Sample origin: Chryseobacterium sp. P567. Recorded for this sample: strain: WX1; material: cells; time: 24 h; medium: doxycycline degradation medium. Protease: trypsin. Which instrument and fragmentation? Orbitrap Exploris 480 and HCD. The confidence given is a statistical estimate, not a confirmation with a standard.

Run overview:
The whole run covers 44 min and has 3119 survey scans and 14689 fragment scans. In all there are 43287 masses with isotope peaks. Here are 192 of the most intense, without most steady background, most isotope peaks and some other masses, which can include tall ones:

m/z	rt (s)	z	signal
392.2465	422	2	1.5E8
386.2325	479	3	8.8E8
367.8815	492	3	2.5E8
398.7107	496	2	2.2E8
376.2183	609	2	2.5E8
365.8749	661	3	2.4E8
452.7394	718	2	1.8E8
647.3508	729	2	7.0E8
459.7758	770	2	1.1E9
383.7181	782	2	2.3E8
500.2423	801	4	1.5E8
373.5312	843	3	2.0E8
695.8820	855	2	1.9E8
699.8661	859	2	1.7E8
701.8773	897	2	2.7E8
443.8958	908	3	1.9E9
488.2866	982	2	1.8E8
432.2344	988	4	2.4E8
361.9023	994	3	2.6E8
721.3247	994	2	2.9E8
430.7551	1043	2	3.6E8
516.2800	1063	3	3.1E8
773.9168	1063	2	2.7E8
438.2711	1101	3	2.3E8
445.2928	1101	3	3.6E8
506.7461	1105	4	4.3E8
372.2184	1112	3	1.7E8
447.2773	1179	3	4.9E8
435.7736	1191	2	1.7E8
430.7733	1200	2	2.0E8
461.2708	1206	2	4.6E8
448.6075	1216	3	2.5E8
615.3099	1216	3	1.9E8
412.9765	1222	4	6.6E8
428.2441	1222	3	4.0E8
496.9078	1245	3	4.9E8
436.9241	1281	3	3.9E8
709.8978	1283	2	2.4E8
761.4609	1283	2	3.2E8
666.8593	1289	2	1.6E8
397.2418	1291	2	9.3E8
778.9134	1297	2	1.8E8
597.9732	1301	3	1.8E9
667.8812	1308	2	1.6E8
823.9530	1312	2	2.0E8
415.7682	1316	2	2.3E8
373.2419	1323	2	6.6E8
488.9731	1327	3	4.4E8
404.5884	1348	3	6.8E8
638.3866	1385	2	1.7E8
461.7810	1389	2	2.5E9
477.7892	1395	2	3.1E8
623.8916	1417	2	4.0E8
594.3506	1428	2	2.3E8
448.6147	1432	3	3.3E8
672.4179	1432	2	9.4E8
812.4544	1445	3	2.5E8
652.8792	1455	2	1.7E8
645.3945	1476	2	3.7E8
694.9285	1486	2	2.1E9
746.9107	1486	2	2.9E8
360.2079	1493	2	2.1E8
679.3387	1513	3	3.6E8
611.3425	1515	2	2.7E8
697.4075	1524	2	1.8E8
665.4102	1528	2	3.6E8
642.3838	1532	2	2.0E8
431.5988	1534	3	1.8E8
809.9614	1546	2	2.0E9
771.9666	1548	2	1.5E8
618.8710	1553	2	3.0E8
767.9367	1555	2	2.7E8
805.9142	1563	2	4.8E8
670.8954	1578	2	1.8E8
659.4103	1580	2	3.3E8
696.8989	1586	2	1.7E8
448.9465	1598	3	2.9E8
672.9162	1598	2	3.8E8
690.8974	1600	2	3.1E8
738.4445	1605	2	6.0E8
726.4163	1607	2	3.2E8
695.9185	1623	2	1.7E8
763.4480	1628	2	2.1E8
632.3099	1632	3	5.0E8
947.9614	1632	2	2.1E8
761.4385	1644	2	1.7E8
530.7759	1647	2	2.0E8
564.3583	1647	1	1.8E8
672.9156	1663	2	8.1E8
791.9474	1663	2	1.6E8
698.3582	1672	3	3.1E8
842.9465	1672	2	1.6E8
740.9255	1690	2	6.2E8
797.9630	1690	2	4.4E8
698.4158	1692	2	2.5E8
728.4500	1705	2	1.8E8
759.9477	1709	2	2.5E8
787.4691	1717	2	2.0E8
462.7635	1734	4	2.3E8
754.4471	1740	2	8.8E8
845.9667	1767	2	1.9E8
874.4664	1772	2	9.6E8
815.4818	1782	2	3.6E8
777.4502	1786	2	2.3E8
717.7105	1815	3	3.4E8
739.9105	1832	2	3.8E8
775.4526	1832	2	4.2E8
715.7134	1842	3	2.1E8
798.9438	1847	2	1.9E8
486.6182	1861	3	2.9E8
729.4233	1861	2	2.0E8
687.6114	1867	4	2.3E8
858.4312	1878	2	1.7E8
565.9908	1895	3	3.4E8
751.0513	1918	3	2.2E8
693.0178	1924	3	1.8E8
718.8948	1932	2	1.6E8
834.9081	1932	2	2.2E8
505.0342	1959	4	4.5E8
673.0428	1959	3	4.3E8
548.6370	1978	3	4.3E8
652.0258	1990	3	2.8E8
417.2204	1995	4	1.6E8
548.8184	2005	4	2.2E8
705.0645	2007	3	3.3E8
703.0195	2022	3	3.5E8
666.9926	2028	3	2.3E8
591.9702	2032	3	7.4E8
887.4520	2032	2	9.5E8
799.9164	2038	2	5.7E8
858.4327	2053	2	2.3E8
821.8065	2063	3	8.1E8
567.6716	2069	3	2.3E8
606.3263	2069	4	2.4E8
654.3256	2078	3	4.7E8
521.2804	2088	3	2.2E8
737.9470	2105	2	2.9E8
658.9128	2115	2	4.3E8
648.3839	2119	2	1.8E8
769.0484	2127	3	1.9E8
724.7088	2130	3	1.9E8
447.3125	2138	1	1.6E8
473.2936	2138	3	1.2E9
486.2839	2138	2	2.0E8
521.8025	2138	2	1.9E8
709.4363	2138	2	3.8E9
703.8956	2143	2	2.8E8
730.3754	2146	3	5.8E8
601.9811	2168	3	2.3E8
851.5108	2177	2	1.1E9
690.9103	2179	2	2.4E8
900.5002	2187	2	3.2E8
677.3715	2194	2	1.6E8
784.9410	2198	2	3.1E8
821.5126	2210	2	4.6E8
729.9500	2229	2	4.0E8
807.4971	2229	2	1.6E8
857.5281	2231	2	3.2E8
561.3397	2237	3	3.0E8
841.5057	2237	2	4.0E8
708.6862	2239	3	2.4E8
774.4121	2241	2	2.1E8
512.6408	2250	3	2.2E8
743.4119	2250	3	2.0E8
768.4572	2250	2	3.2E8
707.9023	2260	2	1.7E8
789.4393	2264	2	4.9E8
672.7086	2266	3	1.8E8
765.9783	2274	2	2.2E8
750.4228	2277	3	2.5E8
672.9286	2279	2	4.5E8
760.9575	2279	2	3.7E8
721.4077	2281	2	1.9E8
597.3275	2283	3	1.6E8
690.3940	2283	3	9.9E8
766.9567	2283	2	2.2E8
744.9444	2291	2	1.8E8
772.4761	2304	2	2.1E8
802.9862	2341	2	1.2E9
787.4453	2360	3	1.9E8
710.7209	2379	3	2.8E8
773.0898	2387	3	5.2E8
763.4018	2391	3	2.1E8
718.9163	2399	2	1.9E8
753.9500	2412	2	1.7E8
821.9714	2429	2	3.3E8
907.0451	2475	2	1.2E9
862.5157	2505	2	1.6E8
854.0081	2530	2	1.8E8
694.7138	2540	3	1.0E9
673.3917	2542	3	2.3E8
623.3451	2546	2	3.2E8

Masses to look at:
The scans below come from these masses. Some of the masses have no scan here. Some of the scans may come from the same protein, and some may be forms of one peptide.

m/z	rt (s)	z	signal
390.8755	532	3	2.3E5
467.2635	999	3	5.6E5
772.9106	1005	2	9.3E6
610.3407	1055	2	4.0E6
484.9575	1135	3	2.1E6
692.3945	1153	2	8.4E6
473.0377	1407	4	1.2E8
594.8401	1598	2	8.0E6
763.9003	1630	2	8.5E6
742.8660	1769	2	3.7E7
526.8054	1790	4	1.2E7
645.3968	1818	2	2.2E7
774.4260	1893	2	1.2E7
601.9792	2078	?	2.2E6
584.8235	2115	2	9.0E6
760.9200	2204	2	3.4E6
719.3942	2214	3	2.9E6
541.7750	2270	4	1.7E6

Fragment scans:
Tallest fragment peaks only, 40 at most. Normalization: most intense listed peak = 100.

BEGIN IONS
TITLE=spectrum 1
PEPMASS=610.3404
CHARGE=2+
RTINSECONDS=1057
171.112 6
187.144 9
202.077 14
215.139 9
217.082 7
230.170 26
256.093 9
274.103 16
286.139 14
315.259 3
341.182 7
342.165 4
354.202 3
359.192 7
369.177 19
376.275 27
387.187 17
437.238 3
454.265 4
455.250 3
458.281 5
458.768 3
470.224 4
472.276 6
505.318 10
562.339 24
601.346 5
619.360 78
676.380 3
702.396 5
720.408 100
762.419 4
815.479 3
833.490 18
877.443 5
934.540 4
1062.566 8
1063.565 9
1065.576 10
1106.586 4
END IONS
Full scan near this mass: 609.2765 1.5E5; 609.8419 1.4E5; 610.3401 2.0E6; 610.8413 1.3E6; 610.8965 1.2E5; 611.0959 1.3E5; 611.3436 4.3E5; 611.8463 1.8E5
Peak annotations: {"376.28": "y1 +K(tmt)", "505.32": "y2 +E", "562.34": "y3 +G", "619.36": "y4 +G", "720.41": "y5 +T", "833.49": "y6 +L", "934.54": "y7 +T", "1106.59": "y9 +GD", "171.11": "b2 +IG", "286.14": "b3 +D", "387.19": "b4 +T", "601.35": "y4-H2O", "702.40": "y5-H2O", "815.48": "y6-H2O", "458.77": "y7-H2O^2", "369.18": "b4-H2O", "359.19": "a4", "187.14": "internal-TL-CO", "215.14": "internal-TL", "217.08": "internal-DT", "256.09": "internal-GDT-H2O", "274.10": "internal-GDT", "230.17": "tag ion"}
Proposed peptide: IGDTLTGGEK(tmt) (prob. 99%)

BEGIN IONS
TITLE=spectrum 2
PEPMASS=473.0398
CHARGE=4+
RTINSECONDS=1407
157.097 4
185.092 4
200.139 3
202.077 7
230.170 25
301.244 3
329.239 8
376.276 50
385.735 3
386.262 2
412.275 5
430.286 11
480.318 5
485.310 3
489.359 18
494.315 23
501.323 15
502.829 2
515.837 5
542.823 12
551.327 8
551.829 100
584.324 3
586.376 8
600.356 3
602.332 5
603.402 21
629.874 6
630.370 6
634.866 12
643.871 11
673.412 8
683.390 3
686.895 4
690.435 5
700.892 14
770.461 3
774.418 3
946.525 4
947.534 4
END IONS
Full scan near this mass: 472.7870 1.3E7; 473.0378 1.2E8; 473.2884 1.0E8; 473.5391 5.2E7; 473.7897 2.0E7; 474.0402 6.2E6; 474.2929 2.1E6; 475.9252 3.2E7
Peak annotations: {"376.28": "y1 +K(tmt)", "489.36": "y2 +L", "603.40": "y3 +N", "690.44": "y4 +S", "329.24": "b1 +(tmt)-V", "430.29": "b2 +T", "501.32": "b3 +A", "630.37": "b4 +E", "494.32": "b5^2 +K(tmt)", "551.83": "b6^2 +D", "600.36": "b7^2 +P", "643.87": "b8^2 +S", "700.89": "b9^2 +N", "586.38": "y3-NH3", "673.41": "y4-NH3", "770.46": "y5-NH3", "385.74": "y5-NH3^2", "412.28": "b2-H2O", "485.31": "b5-H2O^2", "542.82": "b6-H2O^2", "634.87": "b8-H2O^2", "301.24": "a1", "157.10": "internal-PS-CO", "185.09": "internal-PS", "584.32": "internal-EK(tmt)D-H2O", "602.33": "internal-EK(tmt)D", "230.17": "tag ion"}
Proposed peptide: (tmt)-VTAEK(tmt)DPSNLK(tmt) (prob. 99%)

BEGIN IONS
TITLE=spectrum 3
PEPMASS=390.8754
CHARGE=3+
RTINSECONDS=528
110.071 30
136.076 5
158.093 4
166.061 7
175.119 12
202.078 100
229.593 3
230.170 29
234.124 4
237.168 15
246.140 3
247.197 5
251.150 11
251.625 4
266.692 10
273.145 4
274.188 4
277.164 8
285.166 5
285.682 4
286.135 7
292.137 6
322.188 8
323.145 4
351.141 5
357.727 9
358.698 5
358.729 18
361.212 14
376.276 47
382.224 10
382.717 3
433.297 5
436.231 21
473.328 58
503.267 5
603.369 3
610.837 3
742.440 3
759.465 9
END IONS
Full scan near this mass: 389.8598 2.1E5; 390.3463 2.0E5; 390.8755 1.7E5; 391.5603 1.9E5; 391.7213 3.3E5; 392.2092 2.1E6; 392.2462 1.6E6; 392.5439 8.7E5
Peak annotations: {"376.28": "y1 +K(tmt)", "473.33": "y2 +P", "237.17": "y2^2", "251.15": "b2 +IH", "322.19": "b3 +A", "436.23": "b4 +N", "292.14": "b5^2 +M(ox)", "323.15": "internal-HAN", "110.07": "H immonium", "230.17": "tag ion"}
Proposed peptide: IHANM(ox)DPK(tmt) (prob. 99%)

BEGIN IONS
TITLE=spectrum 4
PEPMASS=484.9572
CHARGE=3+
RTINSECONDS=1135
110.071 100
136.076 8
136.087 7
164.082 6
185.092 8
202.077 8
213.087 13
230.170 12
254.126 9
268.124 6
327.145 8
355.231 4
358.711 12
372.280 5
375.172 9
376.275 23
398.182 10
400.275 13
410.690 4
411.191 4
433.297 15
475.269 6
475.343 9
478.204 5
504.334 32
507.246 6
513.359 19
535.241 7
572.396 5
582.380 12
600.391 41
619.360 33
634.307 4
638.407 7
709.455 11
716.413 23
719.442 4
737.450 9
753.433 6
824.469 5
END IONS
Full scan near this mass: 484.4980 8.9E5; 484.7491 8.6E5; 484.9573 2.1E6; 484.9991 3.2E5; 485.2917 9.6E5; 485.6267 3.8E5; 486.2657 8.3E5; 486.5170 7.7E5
Peak annotations: {"376.28": "y1 +K(tmt)", "433.30": "y2 +G", "504.33": "y3 +A", "619.36": "y4 +D", "716.41": "y5 +P", "358.71": "y5^2", "400.28": "b2 +(tmt)-GI", "513.36": "b3 +I", "600.39": "b4 +S", "737.45": "b5 +H", "475.27": "b7^2 +PD", "582.38": "b4-H2O", "719.44": "b5-H2O", "372.28": "a2", "572.40": "a4", "709.46": "a5", "185.09": "internal-PD-CO", "213.09": "internal-PD", "110.07": "H immonium", "230.17": "tag ion"}
Proposed peptide: (tmt)-GIISHPDAGK(tmt) (prob. 99%)

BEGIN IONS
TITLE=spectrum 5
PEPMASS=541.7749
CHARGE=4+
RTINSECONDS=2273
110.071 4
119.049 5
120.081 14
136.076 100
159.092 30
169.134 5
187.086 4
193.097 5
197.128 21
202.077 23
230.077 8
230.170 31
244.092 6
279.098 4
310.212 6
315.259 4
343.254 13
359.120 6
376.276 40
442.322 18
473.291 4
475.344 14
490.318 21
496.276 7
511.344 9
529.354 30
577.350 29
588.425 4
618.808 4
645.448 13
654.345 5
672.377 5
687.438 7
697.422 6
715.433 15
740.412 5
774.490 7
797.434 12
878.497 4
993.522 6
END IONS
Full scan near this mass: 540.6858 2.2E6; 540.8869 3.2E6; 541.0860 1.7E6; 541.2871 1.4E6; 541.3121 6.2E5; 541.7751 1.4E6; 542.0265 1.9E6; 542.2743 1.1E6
Peak annotations: {"376.28": "y1 +K(tmt)", "490.32": "y2 +N", "577.35": "y3 +S", "740.41": "y4 +Y", "797.43": "y5 +G", "343.25": "b1 +(tmt)-L", "442.32": "b2 +V", "529.35": "b3 +S", "715.43": "b4 +W", "878.50": "b5 +Y", "993.52": "b6 +D", "473.29": "y2-NH3", "511.34": "b3-H2O", "697.42": "b4-H2O", "315.26": "a1", "687.44": "a4", "230.08": "internal-DN", "244.09": "internal-NE", "279.10": "internal-YD", "359.12": "internal-DNE", "136.08": "Y immonium", "159.09": "W immonium", "230.17": "tag ion"}
Proposed peptide: (tmt)-LVSWYDNEMGYSNK(tmt) (prob. 99%)

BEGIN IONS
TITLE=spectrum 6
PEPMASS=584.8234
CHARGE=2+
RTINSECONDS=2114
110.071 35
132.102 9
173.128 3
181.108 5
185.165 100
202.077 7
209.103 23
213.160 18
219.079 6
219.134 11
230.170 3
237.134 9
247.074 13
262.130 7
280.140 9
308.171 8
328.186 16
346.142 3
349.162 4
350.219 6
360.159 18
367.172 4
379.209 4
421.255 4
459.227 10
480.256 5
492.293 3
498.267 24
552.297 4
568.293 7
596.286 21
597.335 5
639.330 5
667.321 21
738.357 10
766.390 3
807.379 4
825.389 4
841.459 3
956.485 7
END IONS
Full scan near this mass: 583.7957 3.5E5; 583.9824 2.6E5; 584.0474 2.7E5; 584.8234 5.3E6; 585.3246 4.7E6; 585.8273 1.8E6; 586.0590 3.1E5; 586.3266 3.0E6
Peak annotations: {"132.10": "y1 +L", "219.13": "y2 +S", "498.27": "y5 +HAA", "597.34": "y6 +V", "841.46": "y8 +ML", "956.49": "y9 +D", "213.16": "b2 +LV", "328.19": "b3 +D", "459.23": "b4 +M", "480.26": "y5-H2O", "185.17": "a2", "181.11": "internal-HA-CO", "209.10": "internal-HA", "219.08": "internal-DM-CO", "237.13": "internal-VH", "247.07": "internal-DM", "280.14": "internal-HAA", "308.17": "internal-VHA", "346.14": "internal-VDM", "350.22": "internal-LVH", "360.16": "internal-DML", "367.17": "internal-HAAS", "379.21": "internal-VHAA", "421.26": "internal-LVHA", "110.07": "H immonium"}
Proposed peptide: LVDMLVHAASL (prob. 99%)

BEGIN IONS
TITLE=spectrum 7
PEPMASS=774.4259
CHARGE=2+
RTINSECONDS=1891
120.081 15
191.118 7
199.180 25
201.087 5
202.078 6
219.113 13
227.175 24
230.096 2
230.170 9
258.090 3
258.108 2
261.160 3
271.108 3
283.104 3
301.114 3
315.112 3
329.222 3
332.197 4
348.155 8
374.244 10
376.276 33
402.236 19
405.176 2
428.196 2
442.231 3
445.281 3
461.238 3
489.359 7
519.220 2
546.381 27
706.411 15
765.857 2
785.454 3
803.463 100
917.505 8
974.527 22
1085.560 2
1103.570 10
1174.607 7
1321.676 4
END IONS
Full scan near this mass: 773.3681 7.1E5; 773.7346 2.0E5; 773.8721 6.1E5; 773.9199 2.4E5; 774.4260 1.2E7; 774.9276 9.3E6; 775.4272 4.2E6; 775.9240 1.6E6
Peak annotations: {"376.28": "y1 +K(tmt)", "489.36": "y2 +I", "546.38": "y3 +G", "706.41": "y4 +C(cam)", "803.46": "y5 +P", "917.51": "y6 +N", "974.53": "y7 +G", "1103.57": "y8 +E", "1174.61": "y9 +A", "1321.68": "y10 +F", "227.18": "b2 +LI", "374.24": "b3 +F", "445.28": "b4 +A", "1085.56": "y8-H2O", "199.18": "a2", "191.12": "internal-FA-CO", "201.09": "internal-AE", "219.11": "internal-FA", "230.10": "internal-PC(cam)-CO", "258.09": "internal-PC(cam)", "258.11": "internal-AEG", "261.16": "internal-IF", "283.10": "internal-EGN-H2O", "301.11": "internal-EGN", "315.11": "internal-PC(cam)G", "332.20": "internal-IFA", "348.16": "internal-FAE", "405.18": "internal-FAEG", "428.20": "internal-PC(cam)GI", "461.24": "internal-IFAE", "120.08": "F immonium", "230.17": "tag ion"}
Proposed peptide: LIFAEGNPC(cam)GIK(tmt) (prob. 99%)

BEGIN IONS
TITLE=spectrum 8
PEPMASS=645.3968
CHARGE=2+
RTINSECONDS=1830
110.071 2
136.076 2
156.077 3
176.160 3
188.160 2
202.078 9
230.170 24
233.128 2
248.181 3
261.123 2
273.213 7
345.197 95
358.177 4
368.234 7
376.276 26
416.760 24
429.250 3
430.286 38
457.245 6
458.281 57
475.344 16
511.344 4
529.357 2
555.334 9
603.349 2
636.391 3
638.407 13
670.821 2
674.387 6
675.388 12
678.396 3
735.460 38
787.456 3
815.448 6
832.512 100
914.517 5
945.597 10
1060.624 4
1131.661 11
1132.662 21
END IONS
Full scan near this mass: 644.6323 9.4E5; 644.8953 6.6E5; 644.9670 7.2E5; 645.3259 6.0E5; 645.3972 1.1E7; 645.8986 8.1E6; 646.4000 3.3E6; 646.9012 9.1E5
Peak annotations: {"376.28": "y1 +K(tmt)", "475.34": "y2 +V", "638.41": "y3 +Y", "735.46": "y4 +P", "368.23": "y4^2", "832.51": "y5 +P", "416.76": "y5^2", "945.60": "y6 +I", "345.20": "b1 +(tmt)-D", "458.28": "b2 +I", "555.33": "b3 +P", "815.45": "b5 +PY", "914.52": "b6 +V", "430.29": "a2", "787.46": "a5", "636.39": "prec-H2O^2", "233.13": "internal-PY-CO", "261.12": "internal-PY", "358.18": "internal-PPY", "457.25": "internal-PPYV", "136.08": "Y immonium", "230.17": "tag ion"}
Proposed peptide: (tmt)-DIPPYVK(tmt) (prob. 99%)

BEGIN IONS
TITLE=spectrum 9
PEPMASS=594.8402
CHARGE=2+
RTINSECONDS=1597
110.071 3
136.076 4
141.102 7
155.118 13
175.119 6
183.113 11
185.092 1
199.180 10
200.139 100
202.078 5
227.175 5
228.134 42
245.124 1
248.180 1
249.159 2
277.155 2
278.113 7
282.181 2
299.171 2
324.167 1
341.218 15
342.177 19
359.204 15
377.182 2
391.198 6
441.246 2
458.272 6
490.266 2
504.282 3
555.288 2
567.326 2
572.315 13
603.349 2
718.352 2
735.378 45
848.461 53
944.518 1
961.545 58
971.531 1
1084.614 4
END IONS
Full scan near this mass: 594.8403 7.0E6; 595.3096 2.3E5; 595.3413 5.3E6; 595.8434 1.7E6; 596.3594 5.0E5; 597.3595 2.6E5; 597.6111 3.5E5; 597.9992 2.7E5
Peak annotations: {"175.12": "y1 +R", "359.20": "y3 +PS", "458.27": "y4 +V", "572.32": "y5 +N", "735.38": "y6 +Y", "848.46": "y7 +I", "961.55": "y8 +I", "228.13": "b2 +NI", "341.22": "b3 +I", "245.12": "y2-NH3", "342.18": "y3-NH3", "441.25": "y4-NH3", "555.29": "y5-NH3", "718.35": "y6-NH3", "944.52": "y8-NH3", "200.14": "a2", "185.09": "internal-PS", "199.18": "internal-II-CO", "227.18": "internal-II", "249.16": "internal-IY-CO", "277.16": "internal-IY", "278.11": "internal-YN", "377.18": "internal-YNV", "391.20": "internal-IYN", "490.27": "internal-IYNV", "504.28": "internal-IIYN", "136.08": "Y immonium"}
Proposed peptide: NIIIYNVPSR (prob. 99%)

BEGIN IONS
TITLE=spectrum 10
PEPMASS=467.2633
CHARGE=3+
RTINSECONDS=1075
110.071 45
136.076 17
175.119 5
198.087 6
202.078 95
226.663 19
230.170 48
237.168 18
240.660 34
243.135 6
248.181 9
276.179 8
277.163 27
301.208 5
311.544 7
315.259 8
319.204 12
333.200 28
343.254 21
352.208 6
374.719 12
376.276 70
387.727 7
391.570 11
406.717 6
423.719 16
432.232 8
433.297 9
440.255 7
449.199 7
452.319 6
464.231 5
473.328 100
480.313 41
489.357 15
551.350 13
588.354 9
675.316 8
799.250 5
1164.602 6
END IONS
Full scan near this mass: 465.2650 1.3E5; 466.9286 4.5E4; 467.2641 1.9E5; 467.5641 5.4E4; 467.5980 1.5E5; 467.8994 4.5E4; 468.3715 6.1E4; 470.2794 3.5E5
Against scan 3, the neutral mass is about 229.16 Da heavier. The peaks in common include scan 3's y1, y2 and y2^2. Shifted by that mass, divided by the ion's charge: that scan's b2 to 480.31, b3 to 551.35, b5^2 to 406.72.
Peak annotations: {"376.28": "y1 +K(tmt)", "473.33": "y2 +P", "237.17": "y2^2", "588.35": "y3 +D", "343.25": "b1 +(tmt)-I", "480.31": "b2 +H", "240.66": "b2^2", "551.35": "b3 +A", "276.18": "b3^2", "333.20": "b4^2 +N", "406.72": "b5^2 +M(ox)", "464.23": "b6^2 +D", "315.26": "a1", "452.32": "a2", "110.07": "H immonium", "230.17": "tag ion"}
Proposed peptide: (tmt)-IHANM(ox)DPK(tmt) (prob. 99%)

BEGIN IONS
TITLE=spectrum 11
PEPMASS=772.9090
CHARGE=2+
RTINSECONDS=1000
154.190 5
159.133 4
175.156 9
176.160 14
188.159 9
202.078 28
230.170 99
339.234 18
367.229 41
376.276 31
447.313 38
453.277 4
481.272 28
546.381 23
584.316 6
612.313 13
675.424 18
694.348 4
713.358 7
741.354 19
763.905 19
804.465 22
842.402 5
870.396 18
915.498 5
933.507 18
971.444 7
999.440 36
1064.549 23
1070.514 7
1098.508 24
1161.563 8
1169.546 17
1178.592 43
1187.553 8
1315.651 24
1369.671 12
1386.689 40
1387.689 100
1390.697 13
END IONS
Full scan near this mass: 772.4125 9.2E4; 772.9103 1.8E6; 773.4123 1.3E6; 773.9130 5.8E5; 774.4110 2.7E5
Peak annotations: {"376.28": "y1 +K(tmt)", "447.31": "y2 +A", "546.38": "y3 +V", "675.42": "y4 +E", "804.47": "y5 +E", "933.51": "y6 +E", "1064.55": "y7 +M", "1178.59": "y8 +N", "367.23": "b1 +(tmt)-H", "481.27": "b2 +N", "612.31": "b3 +M", "741.35": "b4 +E", "870.40": "b5 +E", "999.44": "b6 +E", "1098.51": "b7 +V", "1169.55": "b8 +A", "915.50": "y6-H2O", "1161.56": "y8-NH3", "339.23": "a1", "453.28": "a2", "584.32": "a3", "713.36": "a4", "842.40": "a5", "971.44": "a6", "1070.51": "a7", "763.91": "prec-H2O^2", "230.17": "tag ion"}
Proposed peptide: (tmt)-HNMEEEVAK(tmt) (prob. 99%)

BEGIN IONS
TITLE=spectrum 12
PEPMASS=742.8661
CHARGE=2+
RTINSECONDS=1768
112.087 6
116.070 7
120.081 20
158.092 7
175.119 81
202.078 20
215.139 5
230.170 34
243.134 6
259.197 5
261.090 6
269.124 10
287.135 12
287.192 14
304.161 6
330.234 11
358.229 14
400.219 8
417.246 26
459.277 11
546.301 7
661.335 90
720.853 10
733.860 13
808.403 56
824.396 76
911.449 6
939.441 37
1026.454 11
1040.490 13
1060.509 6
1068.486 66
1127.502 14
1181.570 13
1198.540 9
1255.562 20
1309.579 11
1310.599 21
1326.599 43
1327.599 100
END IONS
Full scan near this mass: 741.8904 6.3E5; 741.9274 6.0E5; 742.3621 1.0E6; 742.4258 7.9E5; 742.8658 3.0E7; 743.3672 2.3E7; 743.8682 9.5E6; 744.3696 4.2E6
Peak annotations: {"175.12": "y1 +R", "304.16": "y2 +E", "417.25": "y3 +I", "824.40": "y6 +FME", "1026.45": "y8 +SD", "1127.50": "y9 +T", "1198.54": "y10 +A", "287.19": "b1 +(tmt)-G", "358.23": "b2 +A", "459.28": "b3 +T", "661.34": "b5 +SD", "808.40": "b6 +F", "939.44": "b7 +M", "1068.49": "b8 +E", "1181.57": "b9 +I", "158.09": "y1-NH3", "287.14": "y2-NH3", "400.22": "y3-NH3", "259.20": "a1", "330.23": "a2", "911.45": "a7", "1040.49": "a8", "733.86": "prec-H2O^2", "215.14": "internal-EI-CO", "243.13": "internal-EI", "261.09": "internal-ME", "112.09": "R-NH3 immonium", "120.08": "F immonium", "230.17": "tag ion"}
Proposed peptide: (tmt)-GATSDFMEIER (prob. 99%)

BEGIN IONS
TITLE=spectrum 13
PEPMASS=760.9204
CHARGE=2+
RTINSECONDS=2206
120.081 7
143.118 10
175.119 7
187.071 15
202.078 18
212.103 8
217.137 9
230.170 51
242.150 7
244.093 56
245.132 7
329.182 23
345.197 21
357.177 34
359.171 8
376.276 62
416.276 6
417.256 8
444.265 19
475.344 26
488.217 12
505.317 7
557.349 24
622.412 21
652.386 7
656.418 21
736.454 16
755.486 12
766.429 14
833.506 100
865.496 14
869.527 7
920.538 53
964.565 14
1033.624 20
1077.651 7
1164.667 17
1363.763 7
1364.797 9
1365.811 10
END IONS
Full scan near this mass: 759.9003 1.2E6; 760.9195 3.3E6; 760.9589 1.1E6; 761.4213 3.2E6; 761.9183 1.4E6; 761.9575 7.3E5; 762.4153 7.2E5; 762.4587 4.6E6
Peak annotations: {"376.28": "y1 +K(tmt)", "475.34": "y2 +V", "622.41": "y3 +F", "736.45": "y4 +N", "833.51": "y5 +P", "920.54": "y6 +S", "1033.62": "y7 +L", "1164.67": "y8 +M", "187.07": "b2 +DA", "244.09": "b3 +G", "357.18": "b4 +I", "488.22": "b5 +M", "329.18": "a4", "212.10": "internal-PN", "217.14": "internal-IM-CO", "242.15": "internal-AGI", "245.13": "internal-IM", "359.17": "internal-PNF", "120.08": "F immonium", "230.17": "tag ion"}
Proposed peptide: DAGIMLSPNFVK(tmt) (prob. 99%)

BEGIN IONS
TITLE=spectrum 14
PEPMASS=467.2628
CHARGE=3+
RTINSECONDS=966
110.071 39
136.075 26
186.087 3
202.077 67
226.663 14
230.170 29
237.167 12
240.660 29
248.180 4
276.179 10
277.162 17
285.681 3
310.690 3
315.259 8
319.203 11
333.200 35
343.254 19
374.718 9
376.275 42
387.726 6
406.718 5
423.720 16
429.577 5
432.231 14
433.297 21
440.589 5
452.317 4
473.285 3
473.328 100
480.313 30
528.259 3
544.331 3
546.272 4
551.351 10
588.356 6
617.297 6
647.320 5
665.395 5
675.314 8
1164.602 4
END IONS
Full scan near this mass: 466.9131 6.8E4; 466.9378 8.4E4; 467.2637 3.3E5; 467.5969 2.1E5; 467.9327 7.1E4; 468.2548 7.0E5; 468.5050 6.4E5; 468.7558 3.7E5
Same precursor as scan 10, but 2 min earlier. Recurring here: that scan's b3, b3^2, b4^2, b5^2, y1, y2, y2^2 and y3.
Peak annotations: {"376.28": "y1 +K(tmt)", "473.33": "y2 +P", "237.17": "y2^2", "588.36": "y3 +D", "343.25": "b1 +(tmt)-I", "480.31": "b2 +H", "240.66": "b2^2", "551.35": "b3 +A", "276.18": "b3^2", "665.40": "b4 +N", "333.20": "b4^2", "406.72": "b5^2 +M(ox)", "315.26": "a1", "452.32": "a2", "186.09": "internal-AN", "110.07": "H immonium", "230.17": "tag ion"}
Proposed peptide: (tmt)-IHANM(ox)DPK(tmt) (prob. 99%)

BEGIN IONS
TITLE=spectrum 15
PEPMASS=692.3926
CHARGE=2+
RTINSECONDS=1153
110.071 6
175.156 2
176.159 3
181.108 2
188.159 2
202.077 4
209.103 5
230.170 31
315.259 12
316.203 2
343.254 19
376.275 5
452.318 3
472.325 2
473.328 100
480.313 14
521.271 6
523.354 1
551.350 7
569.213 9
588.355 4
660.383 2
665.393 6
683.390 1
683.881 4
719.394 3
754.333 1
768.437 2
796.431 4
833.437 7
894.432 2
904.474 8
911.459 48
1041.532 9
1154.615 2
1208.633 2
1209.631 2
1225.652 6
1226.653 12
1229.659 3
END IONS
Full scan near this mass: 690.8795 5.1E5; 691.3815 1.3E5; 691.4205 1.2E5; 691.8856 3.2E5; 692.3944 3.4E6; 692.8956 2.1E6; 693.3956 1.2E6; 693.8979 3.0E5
Compared with scan 14, the neutral mass is about 16.00 Da lighter. Shared peaks include that scan's b1, b2, b3, b4, y1, y2 and y3.
Peak annotations: {"376.28": "y1 +K(tmt)", "473.33": "y2 +P", "588.36": "y3 +D", "719.39": "y4 +M", "833.44": "y5 +N", "904.47": "y6 +A", "1041.53": "y7 +H", "521.27": "y7^2", "343.25": "b1 +(tmt)-I", "480.31": "b2 +H", "551.35": "b3 +A", "665.39": "b4 +N", "796.43": "b5 +M", "911.46": "b6 +D", "894.43": "b6-NH3", "315.26": "a1", "452.32": "a2", "523.35": "a3", "768.44": "a5", "683.39": "prec-H2O^2", "683.88": "prec-NH3^2", "181.11": "internal-HA-CO", "209.10": "internal-HA", "110.07": "H immonium", "230.17": "tag ion"}
Proposed peptide: (tmt)-IHANMDPK(tmt) (prob. 99%)

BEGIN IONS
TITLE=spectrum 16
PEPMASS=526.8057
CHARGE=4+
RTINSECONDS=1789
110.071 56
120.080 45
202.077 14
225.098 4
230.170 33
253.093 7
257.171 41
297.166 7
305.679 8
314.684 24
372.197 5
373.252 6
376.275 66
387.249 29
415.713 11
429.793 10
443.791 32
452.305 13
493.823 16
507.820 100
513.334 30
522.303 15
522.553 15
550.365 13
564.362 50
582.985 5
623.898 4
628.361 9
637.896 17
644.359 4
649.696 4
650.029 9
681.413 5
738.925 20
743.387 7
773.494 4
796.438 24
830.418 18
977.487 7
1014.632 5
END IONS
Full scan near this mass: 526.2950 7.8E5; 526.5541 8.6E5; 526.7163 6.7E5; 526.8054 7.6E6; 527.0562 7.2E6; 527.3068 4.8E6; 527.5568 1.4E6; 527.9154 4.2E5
Peak annotations: {"376.28": "y1 +K(tmt)", "513.33": "y2 +H", "257.17": "y2^2", "628.36": "y3 +D", "314.68": "y3^2", "743.39": "y4 +D", "372.20": "y4^2", "830.42": "y5 +S", "415.71": "y5^2", "977.49": "y6 +F", "773.49": "b3 +(tmt)-K(tmt)GE", "387.25": "b3^2", "443.79": "b4^2 +I", "1014.63": "b5 +Q", "507.82": "b5^2", "564.36": "b6^2 +L", "637.90": "b7^2 +F", "681.41": "b8^2 +S", "738.93": "b9^2 +D", "796.44": "b10^2 +D", "305.68": "y3-H2O^2", "522.30": "prec-H2O^4", "522.55": "prec-NH3^4", "225.10": "internal-DH-CO", "253.09": "internal-DH", "110.07": "H immonium", "120.08": "F immonium", "230.17": "tag ion"}
Proposed peptide: (tmt)-K(tmt)GEIQLFSDDHK(tmt) (prob. 99%)

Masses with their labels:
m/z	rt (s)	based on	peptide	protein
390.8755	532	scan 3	IHANM(ox)DPK(tmt)	prfC
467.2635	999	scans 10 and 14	(tmt)-IHANM(ox)DPK(tmt)	prfC
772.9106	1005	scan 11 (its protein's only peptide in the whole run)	(tmt)-HNMEEEVAK(tmt)	Polysaccharide export protein (A0A411DQV3) (rests on one peptide)
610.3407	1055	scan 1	IGDTLTGGEK(tmt)	prfC
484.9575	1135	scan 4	(tmt)-GIISHPDAGK(tmt)	prfC
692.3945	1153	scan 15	(tmt)-IHANMDPK(tmt)	prfC
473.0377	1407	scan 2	(tmt)-VTAEK(tmt)DPSNLK(tmt)	gap
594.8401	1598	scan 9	NIIIYNVPSR	dapA
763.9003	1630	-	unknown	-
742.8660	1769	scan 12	(tmt)-GATSDFMEIER	prfC
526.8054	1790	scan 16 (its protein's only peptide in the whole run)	(tmt)-K(tmt)GEIQLFSDDHK(tmt)	N-acetyltransferase (A0A411DKM0) (rests on one peptide)
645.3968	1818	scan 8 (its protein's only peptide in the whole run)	(tmt)-DIPPYVK(tmt)	lpxA (rests on one peptide)
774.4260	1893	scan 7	LIFAEGNPC(cam)GIK(tmt)	dapA
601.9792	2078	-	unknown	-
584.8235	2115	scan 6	LVDMLVHAASL	gap
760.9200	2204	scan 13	DAGIMLSPNFVK(tmt)	gap
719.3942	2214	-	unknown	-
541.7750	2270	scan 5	(tmt)-LVSWYDNEMGYSNK(tmt)	gap

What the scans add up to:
- Scans 1, 3, 4, 10, 12, 14 and 15: 4 peptides of Peptide chain release factor 3 (prfC, A0A411DLG4, Chryseobacterium indologenes). These scans cover residues 15-24, 52-62, 301-308 and 373-382 of its 531 residues.
- Scans 2, 5, 6 and 13: 4 peptides of Glyceraldehyde-3-phosphate dehydrogenase (gap, A0A411DKE2, Chryseobacterium indologenes). These scans cover residues 75-85 and 298-334 of its 334 residues.
- Scans 7 and 9: 2 peptides of 4-hydroxy-tetrahydrodipicolinate synthase (dapA, A0A1Z3W8C1, Chryseobacterium indologenes). These scans cover residues 130-139 and 244-255 of its 290 residues.